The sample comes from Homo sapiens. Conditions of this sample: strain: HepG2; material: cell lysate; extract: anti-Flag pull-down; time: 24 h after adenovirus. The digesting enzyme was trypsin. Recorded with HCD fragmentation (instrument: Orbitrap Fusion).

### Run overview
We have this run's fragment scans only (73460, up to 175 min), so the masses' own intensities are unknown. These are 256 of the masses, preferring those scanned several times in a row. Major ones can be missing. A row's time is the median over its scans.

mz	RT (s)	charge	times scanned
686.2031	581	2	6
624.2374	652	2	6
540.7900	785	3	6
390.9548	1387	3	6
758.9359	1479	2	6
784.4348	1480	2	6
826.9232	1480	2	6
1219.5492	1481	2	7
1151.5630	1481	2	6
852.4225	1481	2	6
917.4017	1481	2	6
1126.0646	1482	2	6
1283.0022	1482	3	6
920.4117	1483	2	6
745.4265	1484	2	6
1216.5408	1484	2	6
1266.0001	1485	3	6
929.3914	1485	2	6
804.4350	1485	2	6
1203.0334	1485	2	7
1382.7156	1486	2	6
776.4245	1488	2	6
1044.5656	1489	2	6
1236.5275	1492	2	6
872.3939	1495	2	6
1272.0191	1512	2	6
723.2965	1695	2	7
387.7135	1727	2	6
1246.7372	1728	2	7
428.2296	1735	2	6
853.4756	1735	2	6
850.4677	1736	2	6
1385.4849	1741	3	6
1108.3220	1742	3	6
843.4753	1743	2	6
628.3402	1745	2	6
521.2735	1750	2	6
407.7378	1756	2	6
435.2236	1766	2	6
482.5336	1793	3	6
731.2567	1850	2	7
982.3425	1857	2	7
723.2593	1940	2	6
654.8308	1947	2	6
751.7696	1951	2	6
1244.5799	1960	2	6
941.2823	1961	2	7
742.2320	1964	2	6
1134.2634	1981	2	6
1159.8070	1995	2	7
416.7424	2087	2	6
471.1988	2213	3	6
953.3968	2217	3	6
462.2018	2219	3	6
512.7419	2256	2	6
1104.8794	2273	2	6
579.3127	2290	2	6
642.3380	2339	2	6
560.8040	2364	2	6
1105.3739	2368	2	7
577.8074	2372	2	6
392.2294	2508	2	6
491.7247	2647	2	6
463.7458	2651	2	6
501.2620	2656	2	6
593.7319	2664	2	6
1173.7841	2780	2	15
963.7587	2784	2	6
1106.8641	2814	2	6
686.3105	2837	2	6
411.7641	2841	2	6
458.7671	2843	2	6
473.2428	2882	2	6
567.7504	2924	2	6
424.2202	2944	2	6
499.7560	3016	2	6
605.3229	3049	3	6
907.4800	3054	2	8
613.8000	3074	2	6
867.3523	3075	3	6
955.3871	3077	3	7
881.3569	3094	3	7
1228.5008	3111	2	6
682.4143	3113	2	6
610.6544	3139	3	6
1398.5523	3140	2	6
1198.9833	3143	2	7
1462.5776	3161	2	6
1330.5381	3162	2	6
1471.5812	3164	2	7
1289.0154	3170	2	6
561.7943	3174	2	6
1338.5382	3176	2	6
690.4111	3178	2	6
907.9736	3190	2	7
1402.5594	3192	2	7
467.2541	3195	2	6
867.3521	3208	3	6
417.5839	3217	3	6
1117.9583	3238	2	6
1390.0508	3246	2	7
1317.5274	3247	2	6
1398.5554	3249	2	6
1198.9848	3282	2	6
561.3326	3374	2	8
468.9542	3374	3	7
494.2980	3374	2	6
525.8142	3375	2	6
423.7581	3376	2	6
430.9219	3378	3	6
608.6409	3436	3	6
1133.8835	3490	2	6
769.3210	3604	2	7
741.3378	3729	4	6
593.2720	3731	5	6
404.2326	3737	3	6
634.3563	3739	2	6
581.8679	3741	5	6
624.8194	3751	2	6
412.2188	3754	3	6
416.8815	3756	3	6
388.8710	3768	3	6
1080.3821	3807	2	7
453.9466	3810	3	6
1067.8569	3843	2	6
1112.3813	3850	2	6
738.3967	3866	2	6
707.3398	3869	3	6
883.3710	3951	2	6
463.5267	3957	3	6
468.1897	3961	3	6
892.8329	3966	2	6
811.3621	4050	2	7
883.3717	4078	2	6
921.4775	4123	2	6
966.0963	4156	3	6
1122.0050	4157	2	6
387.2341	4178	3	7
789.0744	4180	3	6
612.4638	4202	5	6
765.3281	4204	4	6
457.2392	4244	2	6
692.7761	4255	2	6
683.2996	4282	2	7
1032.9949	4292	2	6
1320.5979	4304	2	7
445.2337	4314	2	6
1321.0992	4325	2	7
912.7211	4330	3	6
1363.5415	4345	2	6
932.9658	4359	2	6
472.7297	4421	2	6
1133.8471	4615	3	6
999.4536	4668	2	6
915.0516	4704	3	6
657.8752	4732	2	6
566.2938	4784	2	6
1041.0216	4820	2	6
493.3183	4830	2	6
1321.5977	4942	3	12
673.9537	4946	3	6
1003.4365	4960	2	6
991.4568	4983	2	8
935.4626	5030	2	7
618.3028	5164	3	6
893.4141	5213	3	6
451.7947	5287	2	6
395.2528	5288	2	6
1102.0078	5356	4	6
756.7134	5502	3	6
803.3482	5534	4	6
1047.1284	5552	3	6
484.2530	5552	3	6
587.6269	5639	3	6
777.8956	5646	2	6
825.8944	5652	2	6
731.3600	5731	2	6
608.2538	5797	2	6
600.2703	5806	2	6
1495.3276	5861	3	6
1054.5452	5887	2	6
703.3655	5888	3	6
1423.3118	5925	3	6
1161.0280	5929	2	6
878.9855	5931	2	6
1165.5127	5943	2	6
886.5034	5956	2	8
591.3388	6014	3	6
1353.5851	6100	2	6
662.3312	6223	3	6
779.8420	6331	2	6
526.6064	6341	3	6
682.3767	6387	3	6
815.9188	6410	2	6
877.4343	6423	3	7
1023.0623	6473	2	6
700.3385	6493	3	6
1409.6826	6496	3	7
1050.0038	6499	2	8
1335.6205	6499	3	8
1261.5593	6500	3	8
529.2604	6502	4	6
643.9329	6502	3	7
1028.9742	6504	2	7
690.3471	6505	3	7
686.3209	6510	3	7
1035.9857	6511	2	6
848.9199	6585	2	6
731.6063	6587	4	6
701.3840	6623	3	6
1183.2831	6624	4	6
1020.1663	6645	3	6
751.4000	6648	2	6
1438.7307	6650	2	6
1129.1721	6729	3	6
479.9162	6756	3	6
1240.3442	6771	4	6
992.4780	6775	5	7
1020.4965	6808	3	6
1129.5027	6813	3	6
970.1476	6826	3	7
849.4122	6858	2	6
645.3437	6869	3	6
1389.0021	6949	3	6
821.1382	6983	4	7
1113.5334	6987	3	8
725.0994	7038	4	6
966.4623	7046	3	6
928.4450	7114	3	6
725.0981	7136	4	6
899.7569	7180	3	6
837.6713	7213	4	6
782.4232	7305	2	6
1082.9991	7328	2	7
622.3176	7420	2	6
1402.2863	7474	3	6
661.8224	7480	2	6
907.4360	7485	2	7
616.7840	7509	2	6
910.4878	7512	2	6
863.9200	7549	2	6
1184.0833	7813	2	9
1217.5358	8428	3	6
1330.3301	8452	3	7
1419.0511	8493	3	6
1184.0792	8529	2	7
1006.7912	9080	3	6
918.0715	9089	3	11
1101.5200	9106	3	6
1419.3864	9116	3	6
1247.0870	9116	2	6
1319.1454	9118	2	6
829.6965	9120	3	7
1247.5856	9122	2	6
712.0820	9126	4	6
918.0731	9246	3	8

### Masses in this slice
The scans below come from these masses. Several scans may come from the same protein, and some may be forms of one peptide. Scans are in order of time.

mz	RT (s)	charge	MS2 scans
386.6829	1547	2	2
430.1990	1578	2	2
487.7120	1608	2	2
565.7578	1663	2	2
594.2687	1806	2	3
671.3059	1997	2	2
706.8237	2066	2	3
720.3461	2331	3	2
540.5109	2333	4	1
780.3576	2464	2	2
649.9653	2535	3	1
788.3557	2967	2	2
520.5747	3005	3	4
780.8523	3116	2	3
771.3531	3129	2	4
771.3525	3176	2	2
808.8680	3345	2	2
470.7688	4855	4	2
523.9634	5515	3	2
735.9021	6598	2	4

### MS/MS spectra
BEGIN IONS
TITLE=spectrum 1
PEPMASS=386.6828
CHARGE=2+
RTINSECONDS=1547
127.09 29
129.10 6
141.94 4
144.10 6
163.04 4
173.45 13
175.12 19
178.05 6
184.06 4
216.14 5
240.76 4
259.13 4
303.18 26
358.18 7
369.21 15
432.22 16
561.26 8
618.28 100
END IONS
Matched peaks: 175.12 y1 +R, 303.18 y2 +Q, 432.22 y3 +E, 561.26 y4 +E, 618.28 y5 +G, 358.18 y6++ +P, 127.09 a2
Sequence: GPGEEQR, secure
From: Sestrin-2 (SESN2, P58004)

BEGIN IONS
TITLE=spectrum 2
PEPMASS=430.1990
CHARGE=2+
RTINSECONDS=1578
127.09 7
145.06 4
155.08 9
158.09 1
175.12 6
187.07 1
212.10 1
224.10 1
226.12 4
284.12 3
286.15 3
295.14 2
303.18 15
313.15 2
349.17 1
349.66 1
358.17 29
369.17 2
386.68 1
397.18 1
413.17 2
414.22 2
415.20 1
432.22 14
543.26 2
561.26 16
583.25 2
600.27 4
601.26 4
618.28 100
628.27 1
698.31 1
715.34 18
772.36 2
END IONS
Against scan 1, this peptide measures about 87.03 Da heavier. Recurring here: scan 1's y1, y2, y3, y4, y5 and y6++.
Matched peaks: 175.12 y1 +R, 303.18 y2 +Q, 432.22 y3 +E, 561.26 y4 +E, 618.28 y5 +G, 715.34 y6 +P, 358.17 y6++, 772.36 y7 +G, 386.68 y7++, 145.06 b2 +SG, 158.09 y1-NH3, 286.15 y2-NH3, 415.20 y3-NH3, 543.26 y4-H2O, 600.27 y5-H2O, 601.26 y5-NH3, 698.31 y6-NH3, 349.17 y6-H2O++, 349.66 y6-NH3++, 224.10 b3-H2O, 127.09 GP-CO internal, 155.08 GP internal, 187.07 GE internal, 212.10 GPG internal, 284.12 PGE internal, 413.17 PGEE internal
Sequence: SGPGEEQR, secure
From: Sestrin-2 (SESN2, P58004)

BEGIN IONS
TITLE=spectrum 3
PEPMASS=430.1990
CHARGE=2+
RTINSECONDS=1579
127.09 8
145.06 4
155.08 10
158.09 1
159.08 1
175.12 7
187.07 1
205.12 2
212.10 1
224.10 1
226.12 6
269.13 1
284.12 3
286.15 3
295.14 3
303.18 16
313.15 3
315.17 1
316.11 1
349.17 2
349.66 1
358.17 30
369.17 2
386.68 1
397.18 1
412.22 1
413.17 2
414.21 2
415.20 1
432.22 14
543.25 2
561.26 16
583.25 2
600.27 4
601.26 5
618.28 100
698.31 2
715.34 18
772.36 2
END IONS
The same precursor as scan 2 and at about the same time. The peaks in common include that scan's y2, y3, y4, y5, y6, y6++, y7 and y7++.
Matched peaks: 175.12 y1 +R, 303.18 y2 +Q, 432.22 y3 +E, 561.26 y4 +E, 618.28 y5 +G, 715.34 y6 +P, 358.17 y6++, 772.36 y7 +G, 386.68 y7++, 145.06 b2 +SG, 158.09 y1-NH3, 286.15 y2-NH3, 414.21 y3-H2O, 415.20 y3-NH3, 543.25 y4-H2O, 600.27 y5-H2O, 601.26 y5-NH3, 698.31 y6-NH3, 349.17 y6-H2O++, 349.66 y6-NH3++, 224.10 b3-H2O, 127.09 GP-CO internal, 155.08 GP internal, 159.08 GE-CO internal, 187.07 GE internal, 212.10 GPG internal, 284.12 PGE internal, 316.11 GEE internal, 413.17 PGEE internal
Sequence: SGPGEEQR, secure
From: Sestrin-2 (SESN2, P58004)

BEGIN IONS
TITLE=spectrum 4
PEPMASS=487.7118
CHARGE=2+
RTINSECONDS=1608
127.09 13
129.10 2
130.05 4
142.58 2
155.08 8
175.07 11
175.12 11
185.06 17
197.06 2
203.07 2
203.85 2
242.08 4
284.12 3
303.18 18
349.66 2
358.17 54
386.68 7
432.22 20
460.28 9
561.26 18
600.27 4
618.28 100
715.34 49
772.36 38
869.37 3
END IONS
Compared with scan 2, the neutral mass is about 115.03 Da heavier. Shared peaks include scan 2's y2, y3, y4, y5, y6, y6++, y7 and y7++.
Matched peaks: 175.12 y1 +R, 303.18 y2 +Q, 432.22 y3 +E, 561.26 y4 +E, 618.28 y5 +G, 715.34 y6 +P, 358.17 y6++, 772.36 y7 +G, 386.68 y7++, 203.07 b2 +DS, 600.27 y5-H2O, 185.06 b2-H2O, 242.08 b3-H2O, 175.07 a2, 127.09 GP-CO internal, 155.08 GP internal, 284.12 PGE internal
Sequence: DSGPGEEQR, secure
From: Sestrin-2 (SESN2, P58004)

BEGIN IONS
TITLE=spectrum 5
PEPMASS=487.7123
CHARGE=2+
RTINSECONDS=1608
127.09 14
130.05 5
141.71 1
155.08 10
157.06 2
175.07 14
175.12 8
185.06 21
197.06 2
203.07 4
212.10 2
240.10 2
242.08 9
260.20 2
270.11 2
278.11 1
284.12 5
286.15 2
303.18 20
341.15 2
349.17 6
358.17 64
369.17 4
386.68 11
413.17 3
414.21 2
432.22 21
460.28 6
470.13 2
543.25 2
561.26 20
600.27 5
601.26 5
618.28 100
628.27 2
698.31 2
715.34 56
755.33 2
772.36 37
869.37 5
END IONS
The same precursor as scan 4 and at about the same time. Shared peaks include scan 4's y2, y3, y4, y5, y6, y6++, y7 and y7++.
Matched peaks: 175.12 y1 +R, 303.18 y2 +Q, 432.22 y3 +E, 561.26 y4 +E, 618.28 y5 +G, 715.34 y6 +P, 358.17 y6++, 772.36 y7 +G, 386.68 y7++, 203.07 b2 +DS, 286.15 y2-NH3, 414.21 y3-H2O, 543.25 y4-H2O, 600.27 y5-H2O, 601.26 y5-NH3, 698.31 y6-NH3, 349.17 y6-H2O++, 755.33 y7-NH3, 185.06 b2-H2O, 242.08 b3-H2O, 175.07 a2, 127.09 GP-CO internal, 155.08 GP internal, 212.10 GPG internal, 284.12 PGE internal, 341.15 GPGE internal, 413.17 PGEE internal
Sequence: DSGPGEEQR, secure
From: Sestrin-2 (SESN2, P58004)

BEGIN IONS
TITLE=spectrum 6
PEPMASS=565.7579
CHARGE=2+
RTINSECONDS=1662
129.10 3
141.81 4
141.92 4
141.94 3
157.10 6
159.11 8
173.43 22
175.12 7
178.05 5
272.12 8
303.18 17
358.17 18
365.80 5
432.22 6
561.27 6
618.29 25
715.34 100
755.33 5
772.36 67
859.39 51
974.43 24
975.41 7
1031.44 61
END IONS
Relative to scan 5, the neutral mass is about 156.09 Da heavier. Shared peaks include scan 5's y1, y2, y3, y4, y5, y6, y6++ and y7.
Matched peaks: 175.12 y1 +R, 303.18 y2 +Q, 432.22 y3 +E, 561.27 y4 +E, 618.29 y5 +G, 715.34 y6 +P, 358.17 y6++, 772.36 y7 +G, 859.39 y8 +S, 974.43 y9 +D, 1031.44 y10 +G, 157.10 b2 +VG, 272.12 b3 +D, 755.33 y7-NH3, 129.10 a2
Sequence: VGDSGPGEEQR, secure
From: Sestrin-2 (SESN2, P58004)

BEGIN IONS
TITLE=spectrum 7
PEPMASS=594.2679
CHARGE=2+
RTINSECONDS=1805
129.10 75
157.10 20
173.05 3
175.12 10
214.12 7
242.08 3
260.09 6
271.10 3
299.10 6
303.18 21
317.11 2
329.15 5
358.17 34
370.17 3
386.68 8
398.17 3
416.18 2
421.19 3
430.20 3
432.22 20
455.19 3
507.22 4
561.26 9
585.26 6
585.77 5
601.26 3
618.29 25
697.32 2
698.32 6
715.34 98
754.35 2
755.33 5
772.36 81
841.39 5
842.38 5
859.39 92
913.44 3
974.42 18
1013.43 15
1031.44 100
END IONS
Relative to scan 6, the neutral mass is about 57.02 Da heavier. The peaks in common include that scan's y4, y5, y6, y6++, y7, y8, y9 and y10. Shifted by that mass: scan 6's b2 to 214.12 (b3 here), b3 to 329.15 (b4 here).
Matched peaks: 175.12 y1 +R, 303.18 y2 +Q, 432.22 y3 +E, 561.26 y4 +E, 618.29 y5 +G, 715.34 y6 +P, 358.17 y6++, 772.36 y7 +G, 386.68 y7++, 859.39 y8 +S, 430.20 y8++, 974.42 y9 +D, 1031.44 y10 +G, 157.10 b2 +GV, 214.12 b3 +G, 329.15 b4 +D, 416.18 b5 +S, 601.26 y5-NH3, 697.32 y6-H2O, 698.32 y6-NH3, 754.35 y7-H2O, 755.33 y7-NH3, 841.39 y8-H2O, 421.19 y8-H2O++, 507.22 y10-H2O++, 398.17 b5-H2O, 455.19 b6-H2O, 129.10 a2, 585.26 p-H2O++, 173.05 GD internal, 242.08 GDS-H2O internal, 260.09 GDS internal, 317.11 GDSG internal
Sequence: GVGDSGPGEEQR, secure
From: Sestrin-2 (SESN2, P58004)

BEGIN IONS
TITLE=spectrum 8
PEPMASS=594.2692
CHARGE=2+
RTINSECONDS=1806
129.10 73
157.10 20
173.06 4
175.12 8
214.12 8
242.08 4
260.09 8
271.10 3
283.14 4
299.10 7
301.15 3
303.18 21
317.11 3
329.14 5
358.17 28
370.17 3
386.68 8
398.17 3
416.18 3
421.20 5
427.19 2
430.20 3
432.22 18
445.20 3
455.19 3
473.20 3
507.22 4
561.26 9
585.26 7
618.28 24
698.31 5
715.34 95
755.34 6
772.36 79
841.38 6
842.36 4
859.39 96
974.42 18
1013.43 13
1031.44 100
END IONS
Same precursor as scan 7 and at about the same time. Shared peaks include scan 7's y6, y6++, y7, y7++, y8, y8++, y9 and y10.
Matched peaks: 175.12 y1 +R, 303.18 y2 +Q, 432.22 y3 +E, 561.26 y4 +E, 618.28 y5 +G, 715.34 y6 +P, 358.17 y6++, 772.36 y7 +G, 386.68 y7++, 859.39 y8 +S, 430.20 y8++, 974.42 y9 +D, 1031.44 y10 +G, 157.10 b2 +GV, 214.12 b3 +G, 329.14 b4 +D, 416.18 b5 +S, 473.20 b6 +G, 698.31 y6-NH3, 755.34 y7-NH3, 841.38 y8-H2O, 842.36 y8-NH3, 421.20 y8-H2O++, 507.22 y10-H2O++, 398.17 b5-H2O, 455.19 b6-H2O, 129.10 a2, 301.15 a4, 445.20 a6, 585.26 p-H2O++, 173.06 GD internal, 242.08 GDS-H2O internal, 260.09 GDS internal, 317.11 GDSG internal
Sequence: GVGDSGPGEEQR, secure
From: Sestrin-2 (SESN2, P58004)

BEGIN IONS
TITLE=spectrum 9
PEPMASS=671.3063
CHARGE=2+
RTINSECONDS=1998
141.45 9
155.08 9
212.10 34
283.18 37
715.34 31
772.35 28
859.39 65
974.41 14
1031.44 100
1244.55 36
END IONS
Compared with scan 8, this peptide measures about 154.07 Da heavier. The peaks in common include scan 8's y6, y7, y8, y9 and y10.
Matched peaks: 715.34 y6, 772.35 y7 +G, 859.39 y8 +S, 974.41 y9 +D, 1031.44 y10 +G, 1244.55 y13 +GGV, 155.08 b2 +PG, 212.10 b3 +G
Sequence: PGGVGDSGPGEEQR, secure
From: Sestrin-2 (SESN2, P58004)

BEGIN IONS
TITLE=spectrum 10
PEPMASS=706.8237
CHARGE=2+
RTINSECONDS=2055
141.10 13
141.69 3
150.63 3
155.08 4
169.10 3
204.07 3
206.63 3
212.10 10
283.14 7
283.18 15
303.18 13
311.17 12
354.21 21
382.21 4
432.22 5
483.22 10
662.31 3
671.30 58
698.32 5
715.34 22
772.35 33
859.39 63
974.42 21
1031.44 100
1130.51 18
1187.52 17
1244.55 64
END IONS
Compared with scan 9, this peptide measures about 71.03 Da heavier. The peaks in common include that scan's y6, y7, y8, y9, y10 and y13. Moved by the same mass: that scan's b3 to 283.14 (b4 here).
Matched peaks: 303.18 y2 +QR, 432.22 y3 +E, 715.34 y6 +PGE, 772.35 y7 +G, 859.39 y8 +S, 974.42 y9 +D, 1031.44 y10 +G, 1130.51 y11 +V, 1187.52 y12 +G, 1244.55 y13 +G, 671.30 y14++ +P, 169.10 b2 +AP, 283.14 b4 +GG, 382.21 b5 +V, 698.32 b9, 662.31 y14-H2O++, 141.10 a2, 354.21 a5, 155.08 PG internal, 212.10 PGG internal, 311.17 PGGV internal, 483.22 PGGVGD internal
Sequence: APGGVGDSGPGEEQR, secure
From: Sestrin-2 (SESN2, P58004)

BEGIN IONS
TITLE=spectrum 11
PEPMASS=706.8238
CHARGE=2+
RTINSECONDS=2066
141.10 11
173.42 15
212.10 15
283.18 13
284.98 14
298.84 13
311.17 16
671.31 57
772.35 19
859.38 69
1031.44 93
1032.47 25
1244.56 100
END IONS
Same precursor as scan 10 and at about the same time. The peaks in common include scan 10's y7, y8, y10, y13 and y14++.
Matched peaks: 772.35 y7, 859.38 y8 +S, 1031.44 y10 +GD, 1244.56 y13 +GGV, 671.31 y14++ +P, 141.10 a2, 212.10 PGG internal, 311.17 PGGV internal
Sequence: APGGVGDSGPGEEQR, probable
From: Sestrin-2 (SESN2, P58004)

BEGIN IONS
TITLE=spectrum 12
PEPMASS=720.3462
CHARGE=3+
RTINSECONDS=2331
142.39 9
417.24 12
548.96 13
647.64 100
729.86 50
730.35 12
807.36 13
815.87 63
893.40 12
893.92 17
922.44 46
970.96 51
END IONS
Matched peaks: 729.86 y13++, 815.87 y15++ +GD, 893.92 y17++ +GV, 922.44 y18++ +G, 970.96 y19++ +P, 647.64 y19+++, 807.36 y15-NH3++
Sequence: FAPGGVGDSGPGEEQRESRAR, probable
From: Sestrin-2 (SESN2, P58004)

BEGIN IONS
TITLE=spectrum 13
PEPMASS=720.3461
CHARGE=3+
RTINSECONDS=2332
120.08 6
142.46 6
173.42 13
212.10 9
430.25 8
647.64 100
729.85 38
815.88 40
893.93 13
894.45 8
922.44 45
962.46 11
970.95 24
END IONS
The same precursor as scan 12 and at about the same time. Recurring here: that scan's y13++, y15++, y17++, y18++, y19++ and y19+++.
Matched peaks: 729.85 y13++, 815.88 y15++ +GD, 893.93 y17++ +GV, 922.44 y18++ +G, 970.95 y19++ +P, 647.64 y19+++, 962.46 y19-NH3++, 212.10 PGG internal, 120.08 immonium F
Sequence: FAPGGVGDSGPGEEQRESRAR, probable
From: Sestrin-2 (SESN2, P58004)

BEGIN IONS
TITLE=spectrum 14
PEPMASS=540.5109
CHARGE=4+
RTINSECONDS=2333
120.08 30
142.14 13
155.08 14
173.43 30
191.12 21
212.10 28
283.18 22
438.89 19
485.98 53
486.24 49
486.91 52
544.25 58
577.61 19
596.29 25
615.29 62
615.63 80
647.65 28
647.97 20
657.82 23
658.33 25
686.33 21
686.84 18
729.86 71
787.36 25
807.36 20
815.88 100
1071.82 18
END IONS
Same neutral mass as scan 13, in a different charge state and at about the same time. Shared peaks include that scan's y13++, y15++ and y19+++.
Matched peaks: 657.82 y11++, 438.89 y11+++, 686.33 y12++ +G, 729.86 y13++ +S, 486.91 y13+++, 787.36 y14++ +D, 815.88 y15++ +G, 544.25 y15+++, 596.29 y17+++ +GV, 615.29 y18+++ +G, 647.65 y19+++ +P, 485.98 y19++++, 807.36 y15-NH3++, 191.12 a2, 155.08 PG internal, 212.10 PGG internal, 120.08 immonium F, 486.24 y19++++ M+1, 615.63 y18+++ M+1, 658.33 y11++ M+1
Sequence: FAPGGVGDSGPGEEQRESRAR, probable
From: Sestrin-2 (SESN2, P58004)

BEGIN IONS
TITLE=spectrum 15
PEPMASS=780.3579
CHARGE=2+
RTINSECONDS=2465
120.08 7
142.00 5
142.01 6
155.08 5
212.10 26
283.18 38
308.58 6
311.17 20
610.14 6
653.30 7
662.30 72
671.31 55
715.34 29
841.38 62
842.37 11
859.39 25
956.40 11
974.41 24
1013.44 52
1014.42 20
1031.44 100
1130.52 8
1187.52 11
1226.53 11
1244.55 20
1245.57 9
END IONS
Compared with scan 11, this peptide measures about 147.07 Da heavier. The peaks in common include scan 11's y8, y10, y13 and y14++.
Matched peaks: 715.34 y6, 859.39 y8 +SG, 974.41 y9 +D, 1031.44 y10 +G, 1130.52 y11 +V, 1187.52 y12 +G, 1244.55 y13 +G, 671.31 y14++ +P, 841.38 y8-H2O, 842.37 y8-NH3, 956.40 y9-H2O, 1013.44 y10-H2O, 1014.42 y10-NH3, 1226.53 y13-H2O, 662.30 y14-H2O++, 155.08 PG internal, 212.10 PGG internal, 311.17 PGGV internal, 120.08 immonium F
Sequence: FAPGGVGDSGPGEEQR, secure
From: Sestrin-2 (SESN2, P58004)

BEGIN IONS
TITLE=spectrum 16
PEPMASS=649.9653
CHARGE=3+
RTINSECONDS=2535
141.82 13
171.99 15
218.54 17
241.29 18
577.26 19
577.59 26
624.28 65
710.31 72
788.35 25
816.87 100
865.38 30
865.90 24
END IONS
Matched peaks: 624.28 y11++, 710.31 y13++ +GD, 816.87 y16++ +GGV, 865.38 y17++ +P, 577.26 y17+++, 788.35 b9, 577.59 y17+++ M+1
Sequence: FAPGGVGDSGP(+15.99)GEEQRESR, outside chance
From: Sestrin-2 (SESN2, P58004), if the peptide is right

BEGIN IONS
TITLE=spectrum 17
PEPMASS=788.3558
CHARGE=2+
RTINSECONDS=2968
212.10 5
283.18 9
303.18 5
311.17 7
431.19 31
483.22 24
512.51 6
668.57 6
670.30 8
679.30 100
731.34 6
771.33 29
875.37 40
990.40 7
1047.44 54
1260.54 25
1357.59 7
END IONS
Matched peaks: 303.18 y2 +QR, 731.34 y6, 875.37 y8 +SG, 990.40 y9 +D, 1047.44 y10 +G, 1260.54 y13 +GGV, 1357.59 y14 +P, 679.30 y14++, 771.33 y7-NH3, 670.30 y14-H2O++, 212.10 PGG internal, 311.17 PGGV internal, 483.22 PGGVGD internal
Sequence: FAPGGVGDSGP(+15.99)GEEQR, outside chance
From: Sestrin-2 (SESN2, P58004), if the peptide is right

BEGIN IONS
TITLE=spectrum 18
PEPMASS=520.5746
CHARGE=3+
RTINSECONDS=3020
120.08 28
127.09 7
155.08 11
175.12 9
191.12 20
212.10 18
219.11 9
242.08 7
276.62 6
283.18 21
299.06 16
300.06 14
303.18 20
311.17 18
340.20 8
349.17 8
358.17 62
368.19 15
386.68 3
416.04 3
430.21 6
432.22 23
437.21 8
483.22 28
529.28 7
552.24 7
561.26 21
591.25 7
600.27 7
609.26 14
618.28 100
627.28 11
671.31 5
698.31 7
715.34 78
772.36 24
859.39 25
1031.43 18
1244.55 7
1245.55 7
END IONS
Same neutral mass as scan 15, in a different charge state, but 9 min later. Recurring here: that scan's y6, y8, y10 and y13.
Matched peaks: 175.12 y1 +R, 303.18 y2 +Q, 432.22 y3 +E, 561.26 y4 +E, 618.28 y5 +G, 715.34 y6 +P, 358.17 y6++, 772.36 y7 +G, 386.68 y7++, 859.39 y8 +S, 1031.43 y10 +GD, 1244.55 y13 +GGV, 219.11 b2 +FA, 430.21 b5 +PGG, 529.28 b6 +V, 600.27 y5-H2O, 698.31 y6-NH3, 349.17 y6-H2O++, 191.12 a2, 127.09 PG-CO internal, 155.08 PG internal, 212.10 PGG internal, 311.17 PGGV internal, 368.19 PGGVG internal, 483.22 PGGVGD internal, 120.08 immonium F, 1245.55 y13 M+1
Sequence: FAPGGVGDSGPGEEQR, secure
From: Sestrin-2 (SESN2, P58004)

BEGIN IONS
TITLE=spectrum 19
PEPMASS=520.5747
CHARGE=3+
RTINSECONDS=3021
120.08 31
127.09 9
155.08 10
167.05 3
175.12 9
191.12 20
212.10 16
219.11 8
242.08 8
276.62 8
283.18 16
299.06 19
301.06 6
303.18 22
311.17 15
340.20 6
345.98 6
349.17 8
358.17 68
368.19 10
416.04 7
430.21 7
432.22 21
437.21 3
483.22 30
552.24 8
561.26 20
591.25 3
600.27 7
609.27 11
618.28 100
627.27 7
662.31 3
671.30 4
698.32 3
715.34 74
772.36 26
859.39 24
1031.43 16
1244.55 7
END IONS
The same precursor as scan 18 and at about the same time. Shared peaks include that scan's y4, y5, y6, y6++, y7, y8, y10 and y13.
Matched peaks: 175.12 y1 +R, 303.18 y2 +Q, 432.22 y3 +E, 561.26 y4 +E, 618.28 y5 +G, 715.34 y6 +P, 358.17 y6++, 772.36 y7 +G, 859.39 y8 +S, 1031.43 y10 +GD, 1244.55 y13 +GGV, 671.30 y14++ +P, 219.11 b2 +FA, 430.21 b5 +PGG, 600.27 y5-H2O, 698.32 y6-NH3, 349.17 y6-H2O++, 662.31 y14-H2O++, 191.12 a2, 127.09 PG-CO internal, 155.08 PG internal, 212.10 PGG internal, 311.17 PGGV internal, 368.19 PGGVG internal, 483.22 PGGVGD internal, 120.08 immonium F
Sequence: FAPGGVGDSGPGEEQR, secure
From: Sestrin-2 (SESN2, P58004)

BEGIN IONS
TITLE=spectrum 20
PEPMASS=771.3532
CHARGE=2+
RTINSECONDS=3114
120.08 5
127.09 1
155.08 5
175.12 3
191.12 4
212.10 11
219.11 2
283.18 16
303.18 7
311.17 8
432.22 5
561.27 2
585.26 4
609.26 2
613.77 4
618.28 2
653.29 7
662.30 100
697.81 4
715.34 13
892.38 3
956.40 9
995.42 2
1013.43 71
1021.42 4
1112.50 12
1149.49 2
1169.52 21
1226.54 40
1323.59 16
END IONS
Against scan 15, the neutral mass is about 18.01 Da lighter. Shared peaks include scan 15's y6. Shifted by that mass: scan 15's y9 to 956.40, y10 to 1013.43, y11 to 1112.50, y12 to 1169.52, y13 to 1226.54.
Matched peaks: 175.12 y1 +R, 303.18 y2 +Q, 432.22 y3 +E, 561.27 y4 +E, 618.28 y5 +G, 715.34 y6 +P, 956.40 y9 +D(-18.01)SG, 1013.43 y10 +G, 1112.50 y11 +V, 1169.52 y12 +G, 585.26 y12++, 1226.54 y13 +G, 613.77 y13++, 1323.59 y14 +P, 662.30 y14++, 697.81 y15++ +A, 219.11 b2 +FA, 995.42 y10-H2O, 653.29 y14-H2O++, 191.12 a2, 127.09 PG-CO internal, 155.08 PG internal, 212.10 PGG internal, 311.17 PGGV internal, 120.08 immonium F
Sequence: FAPGGVGD(-18.01)SGPGEEQR, uncertain; or FAPGGVGDS(-18.01)GPGEEQR, outside chance
Same sequence; the site is what is uncertain.
From: Sestrin-2 (SESN2, P58004)

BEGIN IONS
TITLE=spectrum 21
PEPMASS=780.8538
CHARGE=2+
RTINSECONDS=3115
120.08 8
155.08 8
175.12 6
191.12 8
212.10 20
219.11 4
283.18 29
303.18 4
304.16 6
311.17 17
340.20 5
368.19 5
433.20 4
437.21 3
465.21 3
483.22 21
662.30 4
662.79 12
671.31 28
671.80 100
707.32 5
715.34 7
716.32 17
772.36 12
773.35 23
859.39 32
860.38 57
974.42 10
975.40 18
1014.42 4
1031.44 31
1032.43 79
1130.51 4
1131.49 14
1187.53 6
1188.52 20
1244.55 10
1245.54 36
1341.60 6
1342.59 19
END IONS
Against scan 19, this peptide measures about 0.99 Da heavier. The peaks in common include that scan's b2 and y1. Moved by the same mass: that scan's y2 to 304.16, y3 to 433.20, y6 to 716.32, y7 to 773.35, y8 to 860.38.
Matched peaks: 175.12 y1 +R, 304.16 y2 +Q(+0.98), 433.20 y3 +E, 716.32 y6 +PGE, 773.35 y7 +G, 860.38 y8 +S, 975.40 y9 +D, 1032.43 y10 +G, 1131.49 y11 +V, 1188.52 y12 +G, 1245.54 y13 +G, 1342.59 y14 +P, 671.80 y14++, 707.32 y15++ +A, 219.11 b2 +FA, 1014.42 y10-H2O, 662.79 y14-H2O++, 191.12 a2, 155.08 PG internal, 212.10 PGG internal, 311.17 PGGV internal, 368.19 PGGVG internal, 483.22 PGGVGD internal, 120.08 immonium F
Sequence: FAPGGVGDSGPGEEQ(+0.98)R, probable
From: Sestrin-2 (SESN2, P58004)

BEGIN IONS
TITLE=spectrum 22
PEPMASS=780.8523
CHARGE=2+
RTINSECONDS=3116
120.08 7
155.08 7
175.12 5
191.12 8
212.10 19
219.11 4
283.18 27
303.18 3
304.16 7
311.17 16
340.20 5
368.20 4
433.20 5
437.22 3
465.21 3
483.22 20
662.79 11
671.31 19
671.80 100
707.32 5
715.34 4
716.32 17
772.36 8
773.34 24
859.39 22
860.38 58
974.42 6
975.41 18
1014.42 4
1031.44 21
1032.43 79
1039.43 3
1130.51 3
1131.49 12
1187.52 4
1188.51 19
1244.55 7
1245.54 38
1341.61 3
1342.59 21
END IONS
Same precursor as scan 21 and at about the same time. Shared peaks include that scan's y9, y10, y11, y12, y13, y14, y14++ and y15++.
Matched peaks: 175.12 y1 +R, 304.16 y2 +Q(+0.98), 433.20 y3 +E, 716.32 y6 +PGE, 773.34 y7 +G, 860.38 y8 +S, 975.41 y9 +D, 1032.43 y10 +G, 1131.49 y11 +V, 1188.51 y12 +G, 1245.54 y13 +G, 1342.59 y14 +P, 671.80 y14++, 707.32 y15++ +A, 219.11 b2 +FA, 1014.42 y10-H2O, 662.79 y14-H2O++, 191.12 a2, 155.08 PG internal, 212.10 PGG internal, 311.17 PGGV internal, 368.20 PGGVG internal, 483.22 PGGVGD internal, 120.08 immonium F
Sequence: FAPGGVGDSGPGEEQ(+0.98)R, secure
From: Sestrin-2 (SESN2, P58004)

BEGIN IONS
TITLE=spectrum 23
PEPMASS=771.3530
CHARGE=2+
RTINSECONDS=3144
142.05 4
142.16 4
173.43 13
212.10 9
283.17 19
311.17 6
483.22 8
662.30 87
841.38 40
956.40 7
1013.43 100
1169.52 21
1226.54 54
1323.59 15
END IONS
Matched peaks: 841.38 y8, 956.40 y9 +D, 1013.43 y10 +G, 1169.52 y12 +GV, 1226.54 y13 +G, 1323.59 y14 +P, 662.30 y14++, 212.10 PGG internal, 311.17 PGGV internal, 483.22 PGGVGD internal
Sequence: FAPGGVGDS(-18.01)GPGEEQR, outside chance; or FAPGGVGDSGPGE(-18.01)EQR, outside chance; or FAPGGVGDSGPGEE(-18.01)QR, outside chance
Same sequence; the site is what is uncertain.
From: Sestrin-2 (SESN2, P58004), if the peptide is right

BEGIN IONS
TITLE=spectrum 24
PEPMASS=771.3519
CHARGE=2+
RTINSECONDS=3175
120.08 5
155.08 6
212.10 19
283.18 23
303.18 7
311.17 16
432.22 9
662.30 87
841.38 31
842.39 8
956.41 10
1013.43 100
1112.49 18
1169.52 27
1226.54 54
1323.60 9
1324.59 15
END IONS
Matched peaks: 303.18 y2 +QR, 432.22 y3 +E, 841.38 y8, 956.41 y9 +D, 1013.43 y10 +G, 1112.49 y11 +V, 1169.52 y12 +G, 1226.54 y13 +G, 1323.60 y14 +P, 662.30 y14++, 155.08 PG internal, 212.10 PGG internal, 311.17 PGGV internal, 120.08 immonium F
Sequence: FAPGGVGDS(-18.01)GPGEEQR, uncertain; or FAPGGVGDSGPGE(-18.01)EQR, outside chance
Same sequence; the site is what is uncertain.
From: Sestrin-2 (SESN2, P58004), if the peptide is right

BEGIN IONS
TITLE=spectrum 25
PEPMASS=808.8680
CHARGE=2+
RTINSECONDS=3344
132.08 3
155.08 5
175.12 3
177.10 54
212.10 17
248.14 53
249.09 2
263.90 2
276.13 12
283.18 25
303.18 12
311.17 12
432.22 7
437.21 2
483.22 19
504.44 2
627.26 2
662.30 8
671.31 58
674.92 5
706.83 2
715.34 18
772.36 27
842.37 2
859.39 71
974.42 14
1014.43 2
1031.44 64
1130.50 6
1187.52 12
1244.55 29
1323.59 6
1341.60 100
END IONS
Matched peaks: none made
Sequence: unidentified

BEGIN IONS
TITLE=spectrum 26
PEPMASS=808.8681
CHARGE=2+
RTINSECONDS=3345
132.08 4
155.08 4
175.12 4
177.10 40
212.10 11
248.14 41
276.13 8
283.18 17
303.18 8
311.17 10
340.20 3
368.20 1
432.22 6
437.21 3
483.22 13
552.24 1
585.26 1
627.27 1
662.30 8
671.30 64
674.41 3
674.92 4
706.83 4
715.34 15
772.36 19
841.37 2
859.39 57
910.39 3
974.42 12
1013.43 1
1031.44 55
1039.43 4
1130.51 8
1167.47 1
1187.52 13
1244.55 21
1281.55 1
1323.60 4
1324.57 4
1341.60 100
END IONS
Matched peaks: none made
Sequence: unassigned

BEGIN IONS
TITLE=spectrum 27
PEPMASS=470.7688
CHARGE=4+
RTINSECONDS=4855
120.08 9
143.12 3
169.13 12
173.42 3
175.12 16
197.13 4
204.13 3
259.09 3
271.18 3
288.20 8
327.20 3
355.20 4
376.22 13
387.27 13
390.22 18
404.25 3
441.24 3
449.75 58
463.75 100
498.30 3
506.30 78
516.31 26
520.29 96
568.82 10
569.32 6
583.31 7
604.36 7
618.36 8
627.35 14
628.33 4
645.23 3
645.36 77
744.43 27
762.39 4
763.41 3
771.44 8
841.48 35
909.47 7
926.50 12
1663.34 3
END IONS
Matched peaks: 175.12 y1 +R, 288.20 y2 +L, 387.27 y3 +V, 516.31 y4 +E, 645.36 y5 +E, 744.43 y6 +V, 841.48 y7 +P, 390.22 b8++, 926.50 b9 +F, 463.75 b9++, 520.29 b10++ +I, 568.82 b11++ +P, 618.36 b12++ +V, 569.32 b16+++, 271.18 y2-NH3, 498.30 y4-H2O, 627.35 y5-H2O, 628.33 y5-NH3, 506.30 b5-H2O, 762.39 b8-NH3, 909.47 b9-NH3, 169.13 PV-CO internal, 197.13 PV internal, 259.09 EE internal, 120.08 immonium F
Sequence: RGPRGPSAFIPVEEVLR, secure
From: Sestrin-2 (SESN2, P58004)

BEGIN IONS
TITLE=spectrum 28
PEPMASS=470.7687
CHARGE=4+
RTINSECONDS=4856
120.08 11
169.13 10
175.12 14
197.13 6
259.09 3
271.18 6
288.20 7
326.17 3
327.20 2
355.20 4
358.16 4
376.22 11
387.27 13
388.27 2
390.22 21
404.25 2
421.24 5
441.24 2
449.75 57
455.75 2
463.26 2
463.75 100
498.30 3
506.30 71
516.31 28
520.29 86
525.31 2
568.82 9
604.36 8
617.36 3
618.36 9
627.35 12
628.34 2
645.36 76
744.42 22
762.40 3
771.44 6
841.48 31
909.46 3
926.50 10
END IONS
The same precursor as scan 27 and at about the same time. The peaks in common include that scan's b12++, y1, y2, y3, y4, y5, y6 and y7.
Matched peaks: 175.12 y1 +R, 288.20 y2 +L, 387.27 y3 +V, 516.31 y4 +E, 645.36 y5 +E, 744.42 y6 +V, 841.48 y7 +P, 421.24 y7++, 390.22 b8++, 926.50 b9 +F, 463.75 b9++, 520.29 b10++ +I, 568.82 b11++ +P, 618.36 b12++ +V, 271.18 y2-NH3, 498.30 y4-H2O, 627.35 y5-H2O, 506.30 b5-H2O, 762.40 b8-NH3, 169.13 PV-CO internal, 197.13 PV internal, 259.09 EE internal, 326.17 PVE internal, 358.16 VEE internal, 120.08 immonium F
Sequence: RGPRGPSAFIPVEEVLR, secure
From: Sestrin-2 (SESN2, P58004)
Likely interfering peptide: VAPSAVLGPNVSIGK (3+, m/z 470.28): 355.20 b4, 525.31 b6, 617.36 y6, 771.44 y8

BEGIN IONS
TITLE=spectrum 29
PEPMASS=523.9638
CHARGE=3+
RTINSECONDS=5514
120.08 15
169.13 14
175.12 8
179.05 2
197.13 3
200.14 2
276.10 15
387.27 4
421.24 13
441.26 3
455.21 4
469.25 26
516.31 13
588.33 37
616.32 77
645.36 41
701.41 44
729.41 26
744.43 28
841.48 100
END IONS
Relative to scan 28, this peptide measures about 310.18 Da lighter. Recurring here: scan 28's y1, y3, y4, y5, y6, y7 and y7++. Shifted by that mass: scan 28's b9 to 616.32 (b6 here).
Matched peaks: 175.12 y1 +R, 387.27 y3 +VL, 516.31 y4 +E, 645.36 y5 +E, 744.43 y6 +V, 841.48 y7 +P, 421.24 y7++, 469.25 b5, 616.32 b6 +F, 729.41 b7 +I, 441.26 a5, 588.33 a6, 701.41 a7, 169.13 PV-CO internal, 197.13 PV internal, 455.21 PVEE internal, 120.08 immonium F
Sequence: RGPSAFIPVEEVLR, secure
From: Sestrin-2 (SESN2, P58004)

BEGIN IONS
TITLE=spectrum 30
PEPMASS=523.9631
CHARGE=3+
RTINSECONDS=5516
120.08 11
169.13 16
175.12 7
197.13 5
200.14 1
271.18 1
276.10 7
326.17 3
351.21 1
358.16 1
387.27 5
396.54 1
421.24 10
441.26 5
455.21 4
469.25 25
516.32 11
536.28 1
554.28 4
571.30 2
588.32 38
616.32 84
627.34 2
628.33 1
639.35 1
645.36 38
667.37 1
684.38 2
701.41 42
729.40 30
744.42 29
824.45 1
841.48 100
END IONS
The same precursor as scan 29 and at about the same time. Recurring here: that scan's b7, y1, y3, y4, y5, y6, y7 and y7++.
Matched peaks: 175.12 y1 +R, 387.27 y3 +VL, 516.32 y4 +E, 645.36 y5 +E, 744.42 y6 +V, 841.48 y7 +P, 421.24 y7++, 469.25 b5, 616.32 b6 +F, 729.40 b7 +I, 271.18 y2-NH3, 627.34 y5-H2O, 628.33 y5-NH3, 824.45 y7-NH3, 441.26 a5, 588.32 a6, 701.41 a7, 169.13 PV-CO internal, 197.13 PV internal, 326.17 PVE internal, 358.16 VEE internal, 455.21 PVEE internal, 554.28 PVEEV internal, 667.37 PVEEVL internal, 120.08 immonium F
Sequence: RGPSAFIPVEEVLR, secure
From: Sestrin-2 (SESN2, P58004)

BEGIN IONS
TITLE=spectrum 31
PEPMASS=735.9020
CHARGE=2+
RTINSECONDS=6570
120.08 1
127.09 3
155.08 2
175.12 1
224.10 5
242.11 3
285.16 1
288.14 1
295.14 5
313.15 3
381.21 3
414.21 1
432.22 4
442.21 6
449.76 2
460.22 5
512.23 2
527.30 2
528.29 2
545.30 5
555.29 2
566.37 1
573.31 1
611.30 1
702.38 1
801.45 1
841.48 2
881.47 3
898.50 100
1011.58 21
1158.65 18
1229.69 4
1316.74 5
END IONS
Matched peaks: 175.12 y1 +R, 702.38 y5, 801.45 y6 +V, 898.50 y7 +P, 449.76 y7++, 1011.58 y8 +I, 1158.65 y9 +F, 1229.69 y10 +A, 1316.74 y11 +S, 155.08 b2 +GP, 242.11 b3 +S, 313.15 b4 +A, 460.22 b5 +F, 573.31 b6 +I, 881.47 y7-NH3, 224.10 b3-H2O, 295.14 b4-H2O, 442.21 b5-H2O, 555.29 b6-H2O, 127.09 a2, 285.16 a4, 432.22 a5, 545.30 a6, 512.23 PVE(+57.02)E internal, 611.30 PVE(+57.02)EV internal, 120.08 immonium F
Sequence: GPSAFIPVE(+57.02)EVLR, outside chance; or GPSAFIPVEE(+57.02)VLR, outside chance
Same sequence; the site is what is uncertain.
From: Sestrin-2 (SESN2, P58004), if the peptide is right

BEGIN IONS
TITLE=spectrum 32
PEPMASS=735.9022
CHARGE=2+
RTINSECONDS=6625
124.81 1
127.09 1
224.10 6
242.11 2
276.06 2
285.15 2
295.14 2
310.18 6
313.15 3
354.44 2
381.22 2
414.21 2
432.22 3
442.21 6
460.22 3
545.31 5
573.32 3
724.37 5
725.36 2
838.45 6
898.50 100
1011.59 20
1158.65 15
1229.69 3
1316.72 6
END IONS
Matched peaks: 898.50 y7, 1011.59 y8 +I, 1158.65 y9 +F, 1229.69 y10 +A, 1316.72 y11 +S, 242.11 b3 +GPS, 313.15 b4 +A, 460.22 b5 +F, 224.10 b3-H2O, 295.14 b4-H2O, 442.21 b5-H2O, 127.09 a2, 432.22 a5
Sequence: GPSAFIPVE(+57.02)EVLR, outside chance; or GPSAFIPVEE(+57.02)VLR, outside chance
Same sequence; the site is what is uncertain.
From: Sestrin-2 (SESN2, P58004), if the peptide is right

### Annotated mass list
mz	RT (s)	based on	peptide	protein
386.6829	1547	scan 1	GPGEEQR	SESN2
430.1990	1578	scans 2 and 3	SGPGEEQR	SESN2
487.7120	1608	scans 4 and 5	DSGPGEEQR	SESN2
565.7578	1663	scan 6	VGDSGPGEEQR	SESN2
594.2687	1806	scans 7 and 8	GVGDSGPGEEQR	SESN2
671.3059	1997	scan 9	PGGVGDSGPGEEQR	SESN2
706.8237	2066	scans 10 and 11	APGGVGDSGPGEEQR	SESN2
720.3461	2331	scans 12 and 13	FAPGGVGDSGPGEEQRESRAR	SESN2
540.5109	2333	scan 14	FAPGGVGDSGPGEEQRESRAR	SESN2
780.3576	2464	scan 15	FAPGGVGDSGPGEEQR	SESN2
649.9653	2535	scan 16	FAPGGVGDSGP(+15.99)GEEQRESR (only a guess)	SESN2, if the peptide is right
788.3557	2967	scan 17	FAPGGVGDSGP(+15.99)GEEQR (only a guess)	SESN2, if the peptide is right
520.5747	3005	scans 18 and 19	FAPGGVGDSGPGEEQR	SESN2
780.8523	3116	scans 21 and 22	FAPGGVGDSGPGEEQ(+0.98)R	SESN2
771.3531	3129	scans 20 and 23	FAPGGVGD(-18.01)SGPGEEQR (site uncertain)	SESN2
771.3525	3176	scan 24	FAPGGVGDS(-18.01)GPGEEQR (only a guess)	SESN2, if the peptide is right
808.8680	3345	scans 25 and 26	unknown	-
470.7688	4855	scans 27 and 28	RGPRGPSAFIPVEEVLR	SESN2
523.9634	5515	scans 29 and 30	RGPSAFIPVEEVLR	SESN2
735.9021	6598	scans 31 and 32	GPSAFIPVE(+57.02)EVLR (only a guess)	SESN2, if the peptide is right

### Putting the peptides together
- Scans 1, 2, 3, 4, 5, 6, 7, 8, 9, 10, 11, 12, 13, 14, 15, 18, 19, 20, 21, 22, 27, 28, 29 and 30: 11 peptides of Sestrin-2 (SESN2, P58004). These scans cover residues 18-55 of its 480 residues. Scans 16, 17, 23, 24, 31 and 32 may belong here too.